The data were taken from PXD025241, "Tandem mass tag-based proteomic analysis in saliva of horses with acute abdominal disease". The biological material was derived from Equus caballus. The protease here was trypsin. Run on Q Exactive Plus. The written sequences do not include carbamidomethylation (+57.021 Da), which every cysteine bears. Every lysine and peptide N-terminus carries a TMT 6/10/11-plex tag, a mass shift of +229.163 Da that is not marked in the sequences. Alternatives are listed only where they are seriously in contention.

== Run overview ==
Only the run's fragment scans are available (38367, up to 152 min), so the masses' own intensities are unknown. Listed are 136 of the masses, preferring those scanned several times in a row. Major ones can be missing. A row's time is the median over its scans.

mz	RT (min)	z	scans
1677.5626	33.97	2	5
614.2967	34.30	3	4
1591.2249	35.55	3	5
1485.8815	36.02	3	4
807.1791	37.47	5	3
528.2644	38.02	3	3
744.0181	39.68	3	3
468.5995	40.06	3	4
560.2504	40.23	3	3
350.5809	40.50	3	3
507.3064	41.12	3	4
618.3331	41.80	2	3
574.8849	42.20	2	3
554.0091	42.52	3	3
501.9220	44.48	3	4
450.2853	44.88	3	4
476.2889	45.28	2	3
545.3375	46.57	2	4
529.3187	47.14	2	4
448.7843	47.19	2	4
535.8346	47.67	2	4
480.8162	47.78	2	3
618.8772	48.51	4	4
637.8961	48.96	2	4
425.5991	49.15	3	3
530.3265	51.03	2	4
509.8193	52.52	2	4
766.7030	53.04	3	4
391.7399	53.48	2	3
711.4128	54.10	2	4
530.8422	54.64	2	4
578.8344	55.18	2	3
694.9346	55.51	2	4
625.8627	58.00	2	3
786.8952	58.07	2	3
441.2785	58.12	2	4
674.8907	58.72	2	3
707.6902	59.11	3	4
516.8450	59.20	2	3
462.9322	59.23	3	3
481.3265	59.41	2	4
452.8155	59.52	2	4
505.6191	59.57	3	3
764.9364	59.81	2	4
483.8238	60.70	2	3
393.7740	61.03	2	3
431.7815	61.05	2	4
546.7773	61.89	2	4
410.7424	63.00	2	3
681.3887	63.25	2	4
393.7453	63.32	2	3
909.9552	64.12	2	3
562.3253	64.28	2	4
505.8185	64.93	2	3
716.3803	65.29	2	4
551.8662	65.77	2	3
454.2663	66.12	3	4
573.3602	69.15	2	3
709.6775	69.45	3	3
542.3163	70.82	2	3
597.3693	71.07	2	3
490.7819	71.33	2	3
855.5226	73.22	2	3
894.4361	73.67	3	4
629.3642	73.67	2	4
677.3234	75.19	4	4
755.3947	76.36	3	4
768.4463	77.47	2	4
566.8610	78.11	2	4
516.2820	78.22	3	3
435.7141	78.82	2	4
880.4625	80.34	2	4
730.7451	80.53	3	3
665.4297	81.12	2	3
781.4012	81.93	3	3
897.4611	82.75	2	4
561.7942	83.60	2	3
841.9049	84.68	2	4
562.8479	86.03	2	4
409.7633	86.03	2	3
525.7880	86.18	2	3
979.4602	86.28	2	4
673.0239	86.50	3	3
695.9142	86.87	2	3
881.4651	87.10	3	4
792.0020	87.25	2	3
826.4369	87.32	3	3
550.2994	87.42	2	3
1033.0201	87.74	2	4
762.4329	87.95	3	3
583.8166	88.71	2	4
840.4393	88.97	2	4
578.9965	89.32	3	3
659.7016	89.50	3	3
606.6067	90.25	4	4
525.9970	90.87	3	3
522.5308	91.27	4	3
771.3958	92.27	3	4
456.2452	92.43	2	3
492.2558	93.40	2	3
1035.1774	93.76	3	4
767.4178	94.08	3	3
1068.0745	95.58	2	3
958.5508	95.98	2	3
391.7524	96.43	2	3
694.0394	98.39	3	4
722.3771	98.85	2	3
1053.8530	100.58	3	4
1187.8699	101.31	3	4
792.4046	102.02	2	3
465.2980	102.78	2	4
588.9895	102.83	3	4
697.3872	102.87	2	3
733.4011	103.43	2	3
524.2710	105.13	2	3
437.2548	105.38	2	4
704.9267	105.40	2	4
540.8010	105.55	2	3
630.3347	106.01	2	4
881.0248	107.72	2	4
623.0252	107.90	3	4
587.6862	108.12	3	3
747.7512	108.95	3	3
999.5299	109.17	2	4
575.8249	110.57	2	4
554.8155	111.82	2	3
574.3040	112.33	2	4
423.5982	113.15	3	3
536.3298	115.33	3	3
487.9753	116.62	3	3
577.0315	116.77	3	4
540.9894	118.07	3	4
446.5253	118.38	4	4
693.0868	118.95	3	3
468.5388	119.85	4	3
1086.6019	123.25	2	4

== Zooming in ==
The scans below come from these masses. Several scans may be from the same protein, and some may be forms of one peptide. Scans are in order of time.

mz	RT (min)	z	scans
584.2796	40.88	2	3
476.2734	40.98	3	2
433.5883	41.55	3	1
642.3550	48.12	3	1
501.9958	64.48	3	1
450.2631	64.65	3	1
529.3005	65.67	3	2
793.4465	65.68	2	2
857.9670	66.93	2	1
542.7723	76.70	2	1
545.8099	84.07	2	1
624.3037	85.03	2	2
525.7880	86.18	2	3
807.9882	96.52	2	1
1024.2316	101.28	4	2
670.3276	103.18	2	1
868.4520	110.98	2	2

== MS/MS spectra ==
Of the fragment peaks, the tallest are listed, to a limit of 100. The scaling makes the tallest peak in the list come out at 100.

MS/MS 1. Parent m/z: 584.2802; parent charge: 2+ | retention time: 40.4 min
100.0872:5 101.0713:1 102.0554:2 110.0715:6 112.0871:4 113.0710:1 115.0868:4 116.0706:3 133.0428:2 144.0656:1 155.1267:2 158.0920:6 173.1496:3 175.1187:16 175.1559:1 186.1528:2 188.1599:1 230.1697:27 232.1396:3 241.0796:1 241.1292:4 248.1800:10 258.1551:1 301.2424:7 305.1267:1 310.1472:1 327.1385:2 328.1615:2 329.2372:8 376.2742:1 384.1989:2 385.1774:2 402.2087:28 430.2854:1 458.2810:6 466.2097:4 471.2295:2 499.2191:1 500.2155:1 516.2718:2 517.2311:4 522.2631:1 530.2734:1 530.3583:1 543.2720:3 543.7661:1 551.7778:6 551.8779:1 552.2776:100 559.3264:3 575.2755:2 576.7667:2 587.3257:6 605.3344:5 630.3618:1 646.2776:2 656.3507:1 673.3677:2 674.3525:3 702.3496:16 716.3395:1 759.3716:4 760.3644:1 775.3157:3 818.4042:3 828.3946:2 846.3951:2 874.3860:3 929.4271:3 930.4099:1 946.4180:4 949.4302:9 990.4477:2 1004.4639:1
Likeliest peptide: VEEDGSM[+15.9949]R - fair or VEEN[+0.9840]GSM[+15.9949]R - speculative
More than one sequence is compatible with the scan.
Assignments (first sequence):
* 102.0554 = E immonium
* 112.0871 = R-NH3 immonium
* 158.0920 = y1-NH3
* 175.1187 = y1
* 230.1697 = intact tag
* 258.1551 = y2-CH4SO
* 301.2424 = a1
* 305.1267 = y2-NH3
* 329.2372 = b1
* 402.2087 = y4-CH4SO
* 430.2854 = a2
* 458.2810 = b2
* 466.2097 = y4
* 552.2776 = precursor-CH4SO 2+
* 559.3264 = a3
* 575.2755 = precursor-H2O 2+
* 587.3257 = b3
* 646.2776 = y6-CH4SO
* 674.3525 = a4
* 702.3496 = b4
* 759.3716 = b5
* 775.3157 = y7-CH4SO
* 818.4042 = a6
* 828.3946 = b6-H2O
* 846.3951 = b6

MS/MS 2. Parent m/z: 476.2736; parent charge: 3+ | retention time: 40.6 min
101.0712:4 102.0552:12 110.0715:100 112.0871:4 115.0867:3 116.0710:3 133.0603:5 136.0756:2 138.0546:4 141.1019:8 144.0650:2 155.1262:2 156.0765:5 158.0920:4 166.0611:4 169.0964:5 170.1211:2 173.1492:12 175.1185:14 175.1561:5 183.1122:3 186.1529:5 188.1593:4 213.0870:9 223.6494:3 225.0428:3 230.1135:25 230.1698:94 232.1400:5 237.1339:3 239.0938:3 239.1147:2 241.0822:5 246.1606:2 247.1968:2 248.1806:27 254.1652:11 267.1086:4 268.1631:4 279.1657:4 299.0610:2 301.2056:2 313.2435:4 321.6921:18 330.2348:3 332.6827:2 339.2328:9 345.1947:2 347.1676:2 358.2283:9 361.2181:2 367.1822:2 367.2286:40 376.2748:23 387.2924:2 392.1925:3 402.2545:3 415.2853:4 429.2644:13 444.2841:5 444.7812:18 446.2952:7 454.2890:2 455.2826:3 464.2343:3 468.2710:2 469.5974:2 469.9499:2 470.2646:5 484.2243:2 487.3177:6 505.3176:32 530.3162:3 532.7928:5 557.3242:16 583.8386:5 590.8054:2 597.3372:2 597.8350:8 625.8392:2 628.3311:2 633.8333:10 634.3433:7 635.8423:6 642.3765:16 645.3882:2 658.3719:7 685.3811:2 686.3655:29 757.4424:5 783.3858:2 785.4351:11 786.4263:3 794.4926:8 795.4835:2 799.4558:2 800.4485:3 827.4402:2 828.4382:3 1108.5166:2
Likeliest peptide: QAQEVHEK - firm
Assignments:
* 101.0712 = Q immonium
* 102.0552 = E immonium
* 110.0715 = H immonium
* 230.1698 = intact tag
* 321.6921 = y3 2+
* 330.2348 = a1
* 358.2283 = b1
* 376.2748 = y1
* 429.2644 = b2
* 470.2646 = precursor-H2O 3+
* 505.3176 = y2
* 557.3242 = b3
* 642.3765 = y3
* 658.3719 = a4
* 686.3655 = b4
* 757.4424 = a5
* 785.4351 = b5

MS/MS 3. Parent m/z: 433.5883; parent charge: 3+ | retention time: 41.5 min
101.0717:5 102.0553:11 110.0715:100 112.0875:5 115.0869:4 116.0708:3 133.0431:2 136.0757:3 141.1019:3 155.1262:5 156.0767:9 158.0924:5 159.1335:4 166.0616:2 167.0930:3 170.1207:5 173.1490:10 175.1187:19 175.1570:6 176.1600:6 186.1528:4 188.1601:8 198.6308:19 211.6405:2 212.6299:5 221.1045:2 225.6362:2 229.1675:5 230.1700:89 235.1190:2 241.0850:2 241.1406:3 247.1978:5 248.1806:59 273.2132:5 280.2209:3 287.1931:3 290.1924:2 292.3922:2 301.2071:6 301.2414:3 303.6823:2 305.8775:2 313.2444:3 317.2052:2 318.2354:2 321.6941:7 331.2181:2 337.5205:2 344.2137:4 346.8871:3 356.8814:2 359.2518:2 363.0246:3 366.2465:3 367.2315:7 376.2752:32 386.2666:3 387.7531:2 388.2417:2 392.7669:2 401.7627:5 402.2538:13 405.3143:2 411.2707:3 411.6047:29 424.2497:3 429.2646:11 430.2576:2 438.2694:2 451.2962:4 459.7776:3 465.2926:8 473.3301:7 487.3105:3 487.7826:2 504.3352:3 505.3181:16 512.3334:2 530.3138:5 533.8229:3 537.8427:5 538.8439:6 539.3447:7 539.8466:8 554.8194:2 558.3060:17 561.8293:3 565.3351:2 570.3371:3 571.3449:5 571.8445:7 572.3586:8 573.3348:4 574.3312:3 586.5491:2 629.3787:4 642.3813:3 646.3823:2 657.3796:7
Compared with scan 2, the neutral mass is about 128.06 Da lighter. Recurring here: scan 2's y1, y2, y3 and y3 2+. Moved by the same mass: that scan's b2 to 301.2071 (b1 here), b3 to 429.2646 (b2 here), b4 to 558.3060 (b3 here), b5 to 657.3796 (b4 here).
Likeliest peptide: AQEVHEK - firm
Assignments:
* 101.0717 = Q immonium
* 102.0553 = E immonium
* 110.0715 = H immonium
* 230.1700 = intact tag
* 273.2132 = a1
* 301.2071 = b1
* 321.6941 = y3 2+
* 359.2518 = y1-NH3
* 376.2752 = y1
* 429.2646 = b2
* 487.3105 = y2-H2O
* 505.3181 = y2
* 530.3138 = a3
* 558.3060 = b3
* 629.3787 = a4
* 642.3813 = y3
* 657.3796 = b4

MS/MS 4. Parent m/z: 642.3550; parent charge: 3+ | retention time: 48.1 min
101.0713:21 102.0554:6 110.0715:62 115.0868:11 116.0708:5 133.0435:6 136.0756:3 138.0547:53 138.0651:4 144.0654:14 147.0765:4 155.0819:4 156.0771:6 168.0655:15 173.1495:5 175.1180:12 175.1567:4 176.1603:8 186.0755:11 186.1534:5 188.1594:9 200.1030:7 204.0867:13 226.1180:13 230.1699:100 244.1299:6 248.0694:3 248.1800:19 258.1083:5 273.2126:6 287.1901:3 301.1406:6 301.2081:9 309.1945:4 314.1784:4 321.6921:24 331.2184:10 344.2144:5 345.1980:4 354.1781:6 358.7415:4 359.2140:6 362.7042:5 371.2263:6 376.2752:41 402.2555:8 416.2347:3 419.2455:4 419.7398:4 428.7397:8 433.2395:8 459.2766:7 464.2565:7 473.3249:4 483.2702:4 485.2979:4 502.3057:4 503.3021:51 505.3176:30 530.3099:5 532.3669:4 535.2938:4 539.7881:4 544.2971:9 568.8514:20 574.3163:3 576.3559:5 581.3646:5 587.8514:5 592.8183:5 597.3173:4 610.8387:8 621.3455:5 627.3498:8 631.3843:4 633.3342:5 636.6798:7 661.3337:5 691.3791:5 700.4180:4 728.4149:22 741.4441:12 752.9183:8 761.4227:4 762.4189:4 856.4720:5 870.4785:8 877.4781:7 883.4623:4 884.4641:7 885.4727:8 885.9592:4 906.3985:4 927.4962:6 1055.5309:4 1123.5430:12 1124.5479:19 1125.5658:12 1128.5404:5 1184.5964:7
Compared with scan 2, this peptide measures about 498.24 Da heavier. The peaks in common include scan 2's y1, y2 and y3 2+. Moved by the same mass: scan 2's b1 to 856.4720 (b6 here), b2 to 927.4962 (b7 here), b4 to 1184.5964 (b9 here).
Likeliest peptide: TATPQQAQEVHEK - firm
Assignments:
* 101.0713 = Q immonium
* 102.0554 = E immonium
* 110.0715 = H immonium
* 230.1699 = intact tag
* 321.6921 = y3 2+
* 331.2184 = b1
* 354.1781 = int(PQQ)
* 371.2263 = y4 2+
* 376.2752 = y1
* 402.2555 = b2
* 485.2979 = b3-H2O
* 503.3021 = b3
* 505.3176 = y2
* 535.2938 = y7 2+
* 636.6798 = precursor-NH3 3+
* 700.4180 = a5
* 728.4149 = b5
* 741.4441 = y4
* 856.4720 = b6
* 870.4785 = y5
* 927.4962 = b7
* 1184.5964 = b9

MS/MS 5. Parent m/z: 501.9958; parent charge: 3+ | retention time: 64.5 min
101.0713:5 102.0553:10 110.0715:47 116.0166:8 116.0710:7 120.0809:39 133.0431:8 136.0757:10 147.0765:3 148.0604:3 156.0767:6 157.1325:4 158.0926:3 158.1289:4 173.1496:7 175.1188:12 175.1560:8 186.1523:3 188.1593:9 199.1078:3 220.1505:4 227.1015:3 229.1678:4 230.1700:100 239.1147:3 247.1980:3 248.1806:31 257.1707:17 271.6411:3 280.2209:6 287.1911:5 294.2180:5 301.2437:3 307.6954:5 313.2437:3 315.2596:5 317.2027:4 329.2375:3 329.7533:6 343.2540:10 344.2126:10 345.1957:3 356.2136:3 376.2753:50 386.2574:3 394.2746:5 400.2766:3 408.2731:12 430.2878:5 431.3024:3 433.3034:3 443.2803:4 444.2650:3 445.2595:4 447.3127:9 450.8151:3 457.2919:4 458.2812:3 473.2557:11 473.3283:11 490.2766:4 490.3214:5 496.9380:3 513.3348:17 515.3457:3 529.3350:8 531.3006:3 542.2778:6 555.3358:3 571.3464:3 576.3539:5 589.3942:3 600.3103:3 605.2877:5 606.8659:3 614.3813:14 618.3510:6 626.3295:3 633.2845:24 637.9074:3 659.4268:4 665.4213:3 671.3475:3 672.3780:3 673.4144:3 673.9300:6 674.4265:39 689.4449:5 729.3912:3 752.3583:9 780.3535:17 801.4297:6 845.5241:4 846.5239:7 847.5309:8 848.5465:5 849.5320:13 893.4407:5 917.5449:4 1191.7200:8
Likeliest peptide: KVELEAK - tentative
Assignments:
* 102.0553 = E immonium
* 230.1700 = intact tag
* 294.2180 = b1 2+
* 376.2753 = y1
* 408.2731 = b3 2+
* 430.2878 = y2-NH3
* 447.3127 = y2
* 529.3350 = b5 2+
* 576.3539 = y3
* 689.4449 = y4
* 917.5449 = y6

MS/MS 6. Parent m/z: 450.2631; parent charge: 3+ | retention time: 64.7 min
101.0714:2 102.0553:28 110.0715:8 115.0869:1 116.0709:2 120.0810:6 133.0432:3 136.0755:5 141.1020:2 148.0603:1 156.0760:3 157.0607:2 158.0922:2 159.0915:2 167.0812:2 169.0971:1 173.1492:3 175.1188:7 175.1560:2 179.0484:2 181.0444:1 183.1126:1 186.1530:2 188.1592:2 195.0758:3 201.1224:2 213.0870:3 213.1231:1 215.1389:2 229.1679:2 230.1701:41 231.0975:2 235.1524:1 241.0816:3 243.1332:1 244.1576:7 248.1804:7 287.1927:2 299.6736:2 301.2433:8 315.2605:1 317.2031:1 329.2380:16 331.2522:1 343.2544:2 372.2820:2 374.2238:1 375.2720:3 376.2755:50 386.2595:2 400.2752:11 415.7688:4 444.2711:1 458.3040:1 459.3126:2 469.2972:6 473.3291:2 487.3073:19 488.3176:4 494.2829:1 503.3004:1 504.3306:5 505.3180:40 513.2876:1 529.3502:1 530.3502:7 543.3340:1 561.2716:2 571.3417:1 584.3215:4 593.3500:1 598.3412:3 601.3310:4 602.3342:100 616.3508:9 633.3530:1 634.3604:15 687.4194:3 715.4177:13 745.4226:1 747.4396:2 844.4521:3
Likeliest peptide: VASDLEEK - firm
Assignments:
* 102.0553 = E immonium
* 215.1389 = int(LE-CO)
* 230.1701 = intact tag
* 243.1332 = int(LE)
* 244.1576 = y2-H2O 2+
* 301.2433 = a1
* 329.2380 = b1
* 372.2820 = a2
* 374.2238 = y4 2+
* 376.2755 = y1
* 400.2752 = b2
* 459.3126 = a3
* 469.2972 = b3-H2O
* 487.3073 = b3
* 505.3180 = y2
* 584.3215 = b4-H2O
* 602.3342 = b4
* 616.3508 = y3-H2O
* 634.3604 = y3
* 687.4194 = a5
* 715.4177 = b5
* 747.4396 = y4
* 844.4521 = b6

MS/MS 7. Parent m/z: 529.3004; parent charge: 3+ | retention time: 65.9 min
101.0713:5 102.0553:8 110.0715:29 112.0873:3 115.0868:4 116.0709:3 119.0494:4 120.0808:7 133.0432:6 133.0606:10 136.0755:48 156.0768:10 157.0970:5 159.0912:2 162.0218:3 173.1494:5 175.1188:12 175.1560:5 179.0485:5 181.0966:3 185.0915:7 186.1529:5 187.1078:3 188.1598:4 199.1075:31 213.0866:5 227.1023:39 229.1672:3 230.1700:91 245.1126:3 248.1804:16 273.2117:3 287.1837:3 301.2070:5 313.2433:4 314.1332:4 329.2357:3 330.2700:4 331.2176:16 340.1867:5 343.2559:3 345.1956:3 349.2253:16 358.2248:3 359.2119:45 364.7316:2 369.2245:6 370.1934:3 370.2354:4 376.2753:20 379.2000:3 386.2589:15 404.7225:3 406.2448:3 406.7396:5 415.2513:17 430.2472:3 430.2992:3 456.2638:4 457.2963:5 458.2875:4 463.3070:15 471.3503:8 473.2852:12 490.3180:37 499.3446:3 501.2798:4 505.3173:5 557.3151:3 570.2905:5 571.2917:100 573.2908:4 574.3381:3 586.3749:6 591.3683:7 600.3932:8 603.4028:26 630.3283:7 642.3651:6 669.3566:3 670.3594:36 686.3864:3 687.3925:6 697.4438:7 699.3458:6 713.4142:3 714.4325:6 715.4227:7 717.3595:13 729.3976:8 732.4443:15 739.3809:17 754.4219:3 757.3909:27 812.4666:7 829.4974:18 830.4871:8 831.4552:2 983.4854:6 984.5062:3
Likeliest peptide: EPDVSPELKN - firm
Assignments:
* 102.0553 = E immonium
* 133.0606 = y1
* 230.1700 = intact tag
* 314.1332 = int(SPE)
* 331.2176 = a1
* 340.1867 = int(PEL)
* 359.2119 = b1
* 406.2448 = y5-H2O 2+
* 406.7396 = y5-NH3 2+
* 415.2513 = y5 2+
* 456.2638 = b2
* 490.3180 = y2
* 571.2917 = b3
* 586.3749 = y3-NH3
* 600.3932 = int(ELK)
* 603.4028 = y3
* 642.3651 = a4
* 670.3594 = b4
* 697.4438 = int(PELK)
* 714.4325 = y4-H2O
* 715.4227 = y4-NH3
* 729.3976 = a5
* 732.4443 = y4
* 739.3809 = b5-H2O
* 757.3909 = b5
* 812.4666 = y5-NH3
* 829.4974 = y5
* 983.4854 = b7

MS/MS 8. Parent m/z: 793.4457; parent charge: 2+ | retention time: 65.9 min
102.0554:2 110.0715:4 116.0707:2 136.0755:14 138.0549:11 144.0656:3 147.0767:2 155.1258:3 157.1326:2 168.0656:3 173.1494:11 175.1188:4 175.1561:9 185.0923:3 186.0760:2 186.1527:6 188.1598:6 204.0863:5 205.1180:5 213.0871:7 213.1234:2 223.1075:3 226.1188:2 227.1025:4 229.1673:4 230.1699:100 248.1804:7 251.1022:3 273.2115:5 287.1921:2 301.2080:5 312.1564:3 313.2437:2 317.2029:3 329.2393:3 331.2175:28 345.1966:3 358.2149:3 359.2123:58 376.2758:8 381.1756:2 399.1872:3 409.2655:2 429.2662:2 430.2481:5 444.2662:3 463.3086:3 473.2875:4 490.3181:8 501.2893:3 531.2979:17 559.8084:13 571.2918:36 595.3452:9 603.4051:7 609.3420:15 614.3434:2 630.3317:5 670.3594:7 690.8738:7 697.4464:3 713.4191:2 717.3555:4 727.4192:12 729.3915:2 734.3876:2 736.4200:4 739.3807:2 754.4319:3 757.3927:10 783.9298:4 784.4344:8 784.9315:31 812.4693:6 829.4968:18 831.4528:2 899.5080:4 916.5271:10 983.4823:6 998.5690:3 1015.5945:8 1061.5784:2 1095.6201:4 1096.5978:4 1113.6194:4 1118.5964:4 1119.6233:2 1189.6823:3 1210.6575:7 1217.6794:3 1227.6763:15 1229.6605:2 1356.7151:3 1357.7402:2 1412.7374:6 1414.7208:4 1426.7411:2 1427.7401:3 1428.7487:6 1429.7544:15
Same neutral mass as scan 7, in a different charge state and at about the same time. The peaks in common include scan 7's b1, b3, b4, b5, b7, y2, y3 and y5.
Likeliest peptide: EPDVSPELKN - firm
Assignments:
* 102.0554 = E immonium
* 230.1699 = intact tag
* 312.1564 = int(PDV)
* 331.2175 = a1
* 359.2123 = b1
* 399.1872 = int(PDVS)
* 473.2875 = y2-NH3
* 490.3181 = y2
* 571.2918 = b3
* 603.4051 = y3
* 614.3434 = y9 2+
* 670.3594 = b4
* 697.4464 = int(PELK)
* 727.4192 = b9 2+
* 739.3807 = b5-H2O
* 757.3927 = b5
* 784.4344 = precursor-H2O 2+
* 784.9315 = precursor-NH3 2+
* 812.4693 = y5-NH3
* 829.4968 = y5
* 899.5080 = y6-NH3
* 916.5271 = y6
* 983.4823 = b7
* 998.5690 = y7-NH3
* 1015.5945 = y7
* 1210.6575 = y9-NH3
* 1227.6763 = y9

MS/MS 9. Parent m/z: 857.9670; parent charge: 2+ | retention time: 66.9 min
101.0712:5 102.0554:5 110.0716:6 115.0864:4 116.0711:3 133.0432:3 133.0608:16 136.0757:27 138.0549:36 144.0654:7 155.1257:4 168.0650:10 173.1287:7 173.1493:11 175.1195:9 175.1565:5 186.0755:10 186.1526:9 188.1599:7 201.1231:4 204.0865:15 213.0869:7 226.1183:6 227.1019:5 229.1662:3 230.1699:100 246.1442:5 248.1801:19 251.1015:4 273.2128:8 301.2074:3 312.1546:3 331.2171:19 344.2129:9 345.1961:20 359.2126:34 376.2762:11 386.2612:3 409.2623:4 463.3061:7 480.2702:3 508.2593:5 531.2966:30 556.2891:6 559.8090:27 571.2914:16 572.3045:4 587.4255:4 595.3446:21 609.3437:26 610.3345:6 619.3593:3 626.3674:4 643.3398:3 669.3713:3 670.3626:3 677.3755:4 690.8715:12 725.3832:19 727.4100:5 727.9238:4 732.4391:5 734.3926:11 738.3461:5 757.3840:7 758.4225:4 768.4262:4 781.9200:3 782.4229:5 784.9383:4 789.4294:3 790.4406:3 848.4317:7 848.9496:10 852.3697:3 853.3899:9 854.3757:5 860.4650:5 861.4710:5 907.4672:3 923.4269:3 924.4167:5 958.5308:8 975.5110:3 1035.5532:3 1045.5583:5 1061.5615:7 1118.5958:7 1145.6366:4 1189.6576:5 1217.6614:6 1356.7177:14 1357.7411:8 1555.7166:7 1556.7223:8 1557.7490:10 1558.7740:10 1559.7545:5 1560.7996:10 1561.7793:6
Relative to scan 7, the neutral mass is about 129.04 Da heavier. The peaks in common include scan 7's b1, b3, b4 and b5. Shifted by that mass: scan 7's y2 to 619.3593 (y3 here), y3 to 732.4391 (y4 here), y4 to 861.4710 (y5 here), y5 to 958.5308 (y6 here).
Likeliest peptide: EPDVSPELKNE - good
Assignments:
* 102.0554 = E immonium
* 230.1699 = intact tag
* 331.2171 = a1
* 359.2126 = b1
* 571.2914 = b3
* 619.3593 = y3
* 670.3626 = b4
* 727.4100 = b9 2+
* 732.4391 = y4
* 757.3840 = b5
* 848.9496 = precursor-H2O 2+
* 861.4710 = y5
* 958.5308 = y6
* 1045.5583 = y7
* 1356.7177 = y10

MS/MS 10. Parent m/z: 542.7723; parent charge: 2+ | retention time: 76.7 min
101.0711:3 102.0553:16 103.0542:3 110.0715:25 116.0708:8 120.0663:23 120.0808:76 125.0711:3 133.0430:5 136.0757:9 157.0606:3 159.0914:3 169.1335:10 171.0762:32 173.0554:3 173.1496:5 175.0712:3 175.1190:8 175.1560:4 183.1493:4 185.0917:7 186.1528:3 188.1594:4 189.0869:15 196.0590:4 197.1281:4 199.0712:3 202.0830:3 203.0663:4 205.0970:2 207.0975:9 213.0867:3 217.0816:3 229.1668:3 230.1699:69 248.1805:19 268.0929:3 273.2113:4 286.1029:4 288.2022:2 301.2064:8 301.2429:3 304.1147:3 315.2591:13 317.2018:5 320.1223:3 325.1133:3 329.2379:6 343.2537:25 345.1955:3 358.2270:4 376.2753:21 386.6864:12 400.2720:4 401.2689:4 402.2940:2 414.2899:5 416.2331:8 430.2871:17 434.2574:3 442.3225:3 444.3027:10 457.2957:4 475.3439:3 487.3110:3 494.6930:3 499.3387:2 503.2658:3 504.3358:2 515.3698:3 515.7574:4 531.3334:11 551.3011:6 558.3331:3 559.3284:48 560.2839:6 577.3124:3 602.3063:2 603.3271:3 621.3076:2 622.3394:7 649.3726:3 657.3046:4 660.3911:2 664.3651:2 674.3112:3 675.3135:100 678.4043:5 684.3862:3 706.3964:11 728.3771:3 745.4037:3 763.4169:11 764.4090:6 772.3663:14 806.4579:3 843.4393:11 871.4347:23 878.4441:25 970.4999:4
Likeliest peptide: ISEFGDST - firm
Assignments:
* 102.0553 = y1-H2O
* 120.0663 = y1
* 120.0808 = F immonium
* 189.0869 = y2-H2O
* 207.0975 = y2
* 230.1699 = intact tag
* 304.1147 = y3-H2O
* 315.2591 = a1
* 320.1223 = int(FGD)
* 343.2537 = b1
* 402.2940 = a2
* 430.2871 = b2
* 531.3334 = a3
* 559.3284 = b3
* 678.4043 = a4
* 706.3964 = b4
* 745.4037 = b5-H2O
* 763.4169 = b5
* 878.4441 = b6

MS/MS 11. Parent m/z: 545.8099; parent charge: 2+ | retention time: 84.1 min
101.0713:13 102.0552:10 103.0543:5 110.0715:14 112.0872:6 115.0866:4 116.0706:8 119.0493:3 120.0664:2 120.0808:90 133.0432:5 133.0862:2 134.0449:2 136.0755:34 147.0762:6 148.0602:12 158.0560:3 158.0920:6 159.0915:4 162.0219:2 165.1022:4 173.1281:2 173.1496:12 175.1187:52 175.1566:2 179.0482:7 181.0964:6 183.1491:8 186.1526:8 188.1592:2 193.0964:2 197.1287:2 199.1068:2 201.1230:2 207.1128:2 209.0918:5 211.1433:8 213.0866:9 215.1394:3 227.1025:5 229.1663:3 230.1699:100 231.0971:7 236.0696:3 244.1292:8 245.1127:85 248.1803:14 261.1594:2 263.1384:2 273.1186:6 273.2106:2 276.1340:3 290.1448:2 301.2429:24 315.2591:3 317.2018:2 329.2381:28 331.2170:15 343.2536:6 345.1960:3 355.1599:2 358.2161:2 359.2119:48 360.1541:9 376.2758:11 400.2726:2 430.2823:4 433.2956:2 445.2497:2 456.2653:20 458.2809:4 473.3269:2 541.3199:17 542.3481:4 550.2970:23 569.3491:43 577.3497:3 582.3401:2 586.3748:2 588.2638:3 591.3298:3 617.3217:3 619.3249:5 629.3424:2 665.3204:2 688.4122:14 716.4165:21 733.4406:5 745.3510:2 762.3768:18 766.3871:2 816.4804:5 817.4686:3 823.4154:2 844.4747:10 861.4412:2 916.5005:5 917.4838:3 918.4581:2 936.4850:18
Likeliest peptide: VPDFLDR - good
Assignments:
* 112.0872 = R-NH3 immonium
* 120.0808 = F immonium
* 158.0920 = y1-NH3
* 175.1187 = y1
* 230.1699 = intact tag
* 273.1186 = y2-NH3
* 290.1448 = y2
* 301.2429 = a1
* 329.2381 = b1
* 360.1541 = int(PDF)
* 541.3199 = b3
* 550.2970 = y4
* 588.2638 = int(PDFLD)
* 665.3204 = y5
* 745.3510 = y6-NH3
* 762.3768 = y6
* 916.5005 = b6

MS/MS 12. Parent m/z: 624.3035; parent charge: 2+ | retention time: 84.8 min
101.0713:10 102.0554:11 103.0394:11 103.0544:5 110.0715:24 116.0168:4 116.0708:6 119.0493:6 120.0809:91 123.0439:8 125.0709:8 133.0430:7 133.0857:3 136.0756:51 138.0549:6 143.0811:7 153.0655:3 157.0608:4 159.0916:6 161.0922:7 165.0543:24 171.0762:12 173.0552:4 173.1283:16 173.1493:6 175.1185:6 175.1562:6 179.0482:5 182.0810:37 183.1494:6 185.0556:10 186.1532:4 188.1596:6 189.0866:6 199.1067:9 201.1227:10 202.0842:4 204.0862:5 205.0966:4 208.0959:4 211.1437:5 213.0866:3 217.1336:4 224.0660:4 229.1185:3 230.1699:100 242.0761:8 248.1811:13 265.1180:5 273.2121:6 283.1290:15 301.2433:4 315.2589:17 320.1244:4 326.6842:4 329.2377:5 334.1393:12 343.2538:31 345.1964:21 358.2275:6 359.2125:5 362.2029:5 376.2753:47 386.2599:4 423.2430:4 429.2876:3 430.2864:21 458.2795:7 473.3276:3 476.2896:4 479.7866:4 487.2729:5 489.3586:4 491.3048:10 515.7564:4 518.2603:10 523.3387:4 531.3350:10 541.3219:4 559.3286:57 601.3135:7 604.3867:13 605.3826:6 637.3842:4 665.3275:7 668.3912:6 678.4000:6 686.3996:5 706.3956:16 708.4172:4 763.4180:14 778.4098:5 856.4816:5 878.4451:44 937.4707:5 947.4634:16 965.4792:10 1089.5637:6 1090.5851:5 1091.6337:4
Compared with scan 10, this peptide measures about 163.06 Da heavier. The peaks in common include that scan's b1, b2, b3, b4, b5 and b6. Shifted by that mass: scan 10's y1 to 283.1290 (y2 here).
Likeliest peptide: ISEFGDSTY - firm
Assignments:
* 102.0554 = E immonium
* 120.0809 = F immonium
* 136.0756 = Y immonium
* 182.0810 = y1
* 230.1699 = intact tag
* 265.1180 = y2-H2O
* 283.1290 = y2
* 315.2589 = a1
* 320.1244 = int(FGD)
* 334.1393 = int(EFG)
* 343.2538 = b1
* 430.2864 = b2
* 531.3350 = a3
* 541.3219 = b3-H2O
* 559.3286 = b3
* 678.4000 = a4
* 706.3956 = b4
* 763.4180 = b5
* 878.4451 = b6
* 947.4634 = b7-H2O
* 965.4792 = b7

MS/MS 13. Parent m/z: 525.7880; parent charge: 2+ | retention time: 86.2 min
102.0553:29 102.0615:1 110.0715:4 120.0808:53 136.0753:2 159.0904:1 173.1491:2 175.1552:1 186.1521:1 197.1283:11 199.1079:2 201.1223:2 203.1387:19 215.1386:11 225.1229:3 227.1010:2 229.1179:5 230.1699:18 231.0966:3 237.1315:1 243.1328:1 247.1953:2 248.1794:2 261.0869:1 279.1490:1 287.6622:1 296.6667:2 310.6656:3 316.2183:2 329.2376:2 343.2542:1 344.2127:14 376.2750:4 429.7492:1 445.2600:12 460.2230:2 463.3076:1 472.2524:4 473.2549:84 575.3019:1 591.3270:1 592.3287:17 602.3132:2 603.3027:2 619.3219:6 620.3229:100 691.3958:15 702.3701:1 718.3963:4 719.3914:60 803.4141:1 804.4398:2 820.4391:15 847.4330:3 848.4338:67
Likeliest peptide: NEFVEIA - good
Assignments:
* 102.0553 = E immonium
* 120.0808 = F immonium
* 201.1223 = int(VE-CO)
* 203.1387 = y2
* 215.1386 = int(EI-CO)
* 225.1229 = int(EI-H2O)
* 229.1179 = int(VE)
* 230.1699 = intact tag
* 243.1328 = int(EI)
* 316.2183 = a1
* 344.2127 = b1
* 445.2600 = a2
* 473.2549 = b2
* 592.3287 = a3
* 602.3132 = b3-H2O
* 603.3027 = b3-NH3
* 620.3229 = b3
* 691.3958 = a4
* 702.3701 = b4-NH3
* 719.3914 = b4
* 820.4391 = a5
* 848.4338 = b5

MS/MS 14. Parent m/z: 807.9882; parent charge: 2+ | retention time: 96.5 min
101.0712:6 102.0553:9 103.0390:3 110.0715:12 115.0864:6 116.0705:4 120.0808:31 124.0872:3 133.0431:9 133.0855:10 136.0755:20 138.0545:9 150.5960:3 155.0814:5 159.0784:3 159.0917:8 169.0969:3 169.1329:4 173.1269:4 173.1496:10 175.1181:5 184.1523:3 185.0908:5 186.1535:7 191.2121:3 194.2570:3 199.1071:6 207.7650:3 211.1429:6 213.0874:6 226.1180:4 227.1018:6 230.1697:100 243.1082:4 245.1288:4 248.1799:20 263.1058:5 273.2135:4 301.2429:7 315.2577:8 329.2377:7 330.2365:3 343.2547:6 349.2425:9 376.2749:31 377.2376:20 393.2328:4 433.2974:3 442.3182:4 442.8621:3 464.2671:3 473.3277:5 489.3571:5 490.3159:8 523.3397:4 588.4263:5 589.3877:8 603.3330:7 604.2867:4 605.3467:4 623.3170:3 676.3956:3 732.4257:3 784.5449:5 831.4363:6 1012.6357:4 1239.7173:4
Likeliest peptide: FPEPMPVVLK - firm
Assignments:
* 102.0553 = E immonium
* 120.0808 = F immonium
* 230.1697 = intact tag
* 349.2425 = a1
* 376.2749 = y1
* 377.2376 = b1
* 489.3571 = y2
* 588.4263 = y3
* 603.3330 = b3
* 784.5449 = y5
* 831.4363 = b5
* 1012.6357 = y7
* 1239.7173 = b9

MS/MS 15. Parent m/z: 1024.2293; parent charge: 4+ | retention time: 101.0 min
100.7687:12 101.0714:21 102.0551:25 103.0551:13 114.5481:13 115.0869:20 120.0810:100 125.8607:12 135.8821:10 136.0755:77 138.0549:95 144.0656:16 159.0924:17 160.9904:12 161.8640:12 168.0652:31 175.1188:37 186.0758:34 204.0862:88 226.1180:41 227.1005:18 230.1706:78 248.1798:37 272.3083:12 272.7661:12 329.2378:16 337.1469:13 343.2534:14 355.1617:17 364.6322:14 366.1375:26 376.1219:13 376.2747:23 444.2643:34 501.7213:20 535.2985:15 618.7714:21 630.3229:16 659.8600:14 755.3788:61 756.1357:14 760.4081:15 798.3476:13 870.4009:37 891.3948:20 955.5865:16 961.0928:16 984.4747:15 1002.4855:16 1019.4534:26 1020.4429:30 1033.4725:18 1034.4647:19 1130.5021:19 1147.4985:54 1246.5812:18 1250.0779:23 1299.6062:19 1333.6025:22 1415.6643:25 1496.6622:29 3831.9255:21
Likeliest peptide: VN[+0.9840]GECTEFSAVADKTEEDGVYSVNYDGYNVFR - firm
Assignments:
* 102.0551 = E immonium
* 120.0810 = F immonium
* 136.0755 = Y immonium
* 175.1188 = y1
* 230.1706 = intact tag
* 329.2378 = b1
* 444.2643 = b2
* 535.2985 = y4
* 630.3229 = b4
* 755.3788 = y6
* 870.4009 = y7
* 891.3948 = b6
* 984.4747 = b14 2+
* 1020.4429 = b7
* 1033.4725 = y8
* 1130.5021 = y9-NH3
* 1147.4985 = y9
* 1246.5812 = y10
* 1250.0779 = b19 2+
* 1299.6062 = b20 2+
* 1333.6025 = y11
* 1415.6643 = b22-H2O 2+
* 1496.6622 = y12

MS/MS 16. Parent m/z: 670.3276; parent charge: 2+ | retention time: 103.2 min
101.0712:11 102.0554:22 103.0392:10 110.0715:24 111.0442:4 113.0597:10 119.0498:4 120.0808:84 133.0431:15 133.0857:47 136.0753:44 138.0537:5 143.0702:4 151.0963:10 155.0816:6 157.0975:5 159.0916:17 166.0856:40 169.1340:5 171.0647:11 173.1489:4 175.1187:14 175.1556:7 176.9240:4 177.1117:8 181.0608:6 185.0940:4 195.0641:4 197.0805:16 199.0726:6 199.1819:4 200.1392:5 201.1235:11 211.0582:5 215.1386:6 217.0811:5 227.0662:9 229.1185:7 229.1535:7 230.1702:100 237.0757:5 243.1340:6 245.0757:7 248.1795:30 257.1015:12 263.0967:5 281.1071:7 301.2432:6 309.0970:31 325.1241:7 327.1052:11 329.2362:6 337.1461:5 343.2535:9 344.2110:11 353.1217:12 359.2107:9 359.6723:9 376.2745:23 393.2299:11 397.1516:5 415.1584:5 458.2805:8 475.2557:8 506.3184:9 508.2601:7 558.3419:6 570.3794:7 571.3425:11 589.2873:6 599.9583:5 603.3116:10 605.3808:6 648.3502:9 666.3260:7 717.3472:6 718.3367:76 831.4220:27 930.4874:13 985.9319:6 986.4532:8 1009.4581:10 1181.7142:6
Likeliest peptide: NMQDLVEDF - firm
Assignments:
* 101.0712 = Q immonium
* 102.0554 = E immonium
* 120.0808 = F immonium
* 166.0856 = y1
* 230.1702 = intact tag
* 344.2110 = b1
* 475.2557 = b2
* 603.3116 = b3
* 718.3367 = b4
* 831.4220 = b5
* 930.4874 = b6

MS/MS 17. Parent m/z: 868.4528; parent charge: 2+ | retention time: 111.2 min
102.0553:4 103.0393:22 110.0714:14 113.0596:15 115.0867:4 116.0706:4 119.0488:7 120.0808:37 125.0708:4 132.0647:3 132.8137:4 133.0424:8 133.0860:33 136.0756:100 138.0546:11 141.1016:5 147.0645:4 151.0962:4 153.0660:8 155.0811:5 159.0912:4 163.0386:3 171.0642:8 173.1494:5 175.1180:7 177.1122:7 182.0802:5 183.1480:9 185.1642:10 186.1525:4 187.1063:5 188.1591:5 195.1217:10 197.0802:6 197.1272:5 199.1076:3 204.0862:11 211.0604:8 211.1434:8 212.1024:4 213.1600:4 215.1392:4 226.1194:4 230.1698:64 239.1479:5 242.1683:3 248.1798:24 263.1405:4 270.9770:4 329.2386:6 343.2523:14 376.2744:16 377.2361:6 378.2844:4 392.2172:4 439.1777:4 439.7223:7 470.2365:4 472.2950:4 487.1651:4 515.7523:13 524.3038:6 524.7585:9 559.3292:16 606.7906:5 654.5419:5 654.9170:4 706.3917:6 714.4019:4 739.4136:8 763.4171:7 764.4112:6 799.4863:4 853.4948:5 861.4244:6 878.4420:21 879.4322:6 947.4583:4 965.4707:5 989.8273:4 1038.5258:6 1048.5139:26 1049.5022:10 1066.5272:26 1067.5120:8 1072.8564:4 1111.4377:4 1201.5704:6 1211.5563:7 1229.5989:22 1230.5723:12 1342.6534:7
Against scan 12, the neutral mass is about 488.30 Da heavier. Shared peaks include scan 12's b1, b3, b4, b5, b6, b7 and y1.
Likeliest peptide: ISEFGDSTYIIVY - firm
Assignments:
* 102.0553 = E immonium
* 120.0808 = F immonium
* 136.0756 = Y immonium
* 182.0802 = y1
* 230.1698 = intact tag
* 343.2523 = b1
* 559.3292 = b3
* 706.3917 = b4
* 763.4171 = b5
* 878.4420 = b6
* 947.4583 = b7-H2O
* 965.4707 = b7
* 1038.5258 = a8
* 1048.5139 = b8-H2O
* 1066.5272 = b8
* 1211.5563 = b9-H2O
* 1229.5989 = b9
* 1342.6534 = b10

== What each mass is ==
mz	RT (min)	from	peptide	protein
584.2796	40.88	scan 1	VEEDGSM[+15.9949]R (uncertain)	a variant or close relative of Major allergen Equ c 1 (Q95182), if the peptide is right
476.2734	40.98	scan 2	QAQEVHEK	TPI1
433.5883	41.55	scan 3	AQEVHEK	TPI1
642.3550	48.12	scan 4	TATPQQAQEVHEK	TPI1
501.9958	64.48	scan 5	KVELEAK (uncertain)	KRT5 of Homo sapiens (or a close relative), a contaminant, if the peptide is right
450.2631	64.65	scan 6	VASDLEEK	Lipocalin/cytosolic fatty-acid binding domain-containing protein (A0A3Q2I444)
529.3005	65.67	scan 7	EPDVSPELKN	Lipocalin/cytosolic fatty-acid binding domain-containing protein (A0A3Q2I444)
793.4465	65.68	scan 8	EPDVSPELKN	Lipocalin/cytosolic fatty-acid binding domain-containing protein (A0A3Q2I444)
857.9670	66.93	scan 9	EPDVSPELKNE	Lipocalin/cytosolic fatty-acid binding domain-containing protein (A0A3Q2I444)
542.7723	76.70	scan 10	ISEFGDST	Lipocalin/cytosolic fatty-acid binding domain-containing protein (A0A3Q2I444)
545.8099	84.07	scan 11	VPDFLDR	BPIFB2
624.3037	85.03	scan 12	ISEFGDSTY	Lipocalin/cytosolic fatty-acid binding domain-containing protein (A0A3Q2I444)
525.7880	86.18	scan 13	NEFVEIA	Lipocalin/cytosolic fatty-acid binding domain-containing protein (A0A3Q2I444)
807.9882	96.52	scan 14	FPEPMPVVLK	BPIFB2
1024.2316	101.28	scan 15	VN[+0.9840]GECTEFSAVADKTEEDGVYSVNYDGYNVFR	Lipocalin/cytosolic fatty-acid binding domain-containing protein (A0A3Q2I444)
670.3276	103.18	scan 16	NMQDLVEDF	KRT5 of Homo sapiens (or a close relative), a contaminant
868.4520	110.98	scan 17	ISEFGDSTYIIVY	Lipocalin/cytosolic fatty-acid binding domain-containing protein (A0A3Q2I444)

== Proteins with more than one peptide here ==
- Scans 2, 3 and 4: 3 peptides of Triosephosphate isomerase (TPI1, F6TZS9). These scans cover residues 213-225 of its 286 residues.
- Scans 6, 7, 8, 9, 10, 12, 13, 15 and 17: 8 peptides of Lipocalin/cytosolic fatty-acid binding domain-containing protein (A0A3Q2I444). These scans cover residues 49-56, 86-130 and 149-164 of its 194 residues.
- Scans 11 and 14: 2 peptides of BPI fold containing family B member 2 (BPIFB2, F6UW76). These scans cover residues 53-59 and 308-317 of its 458 residues.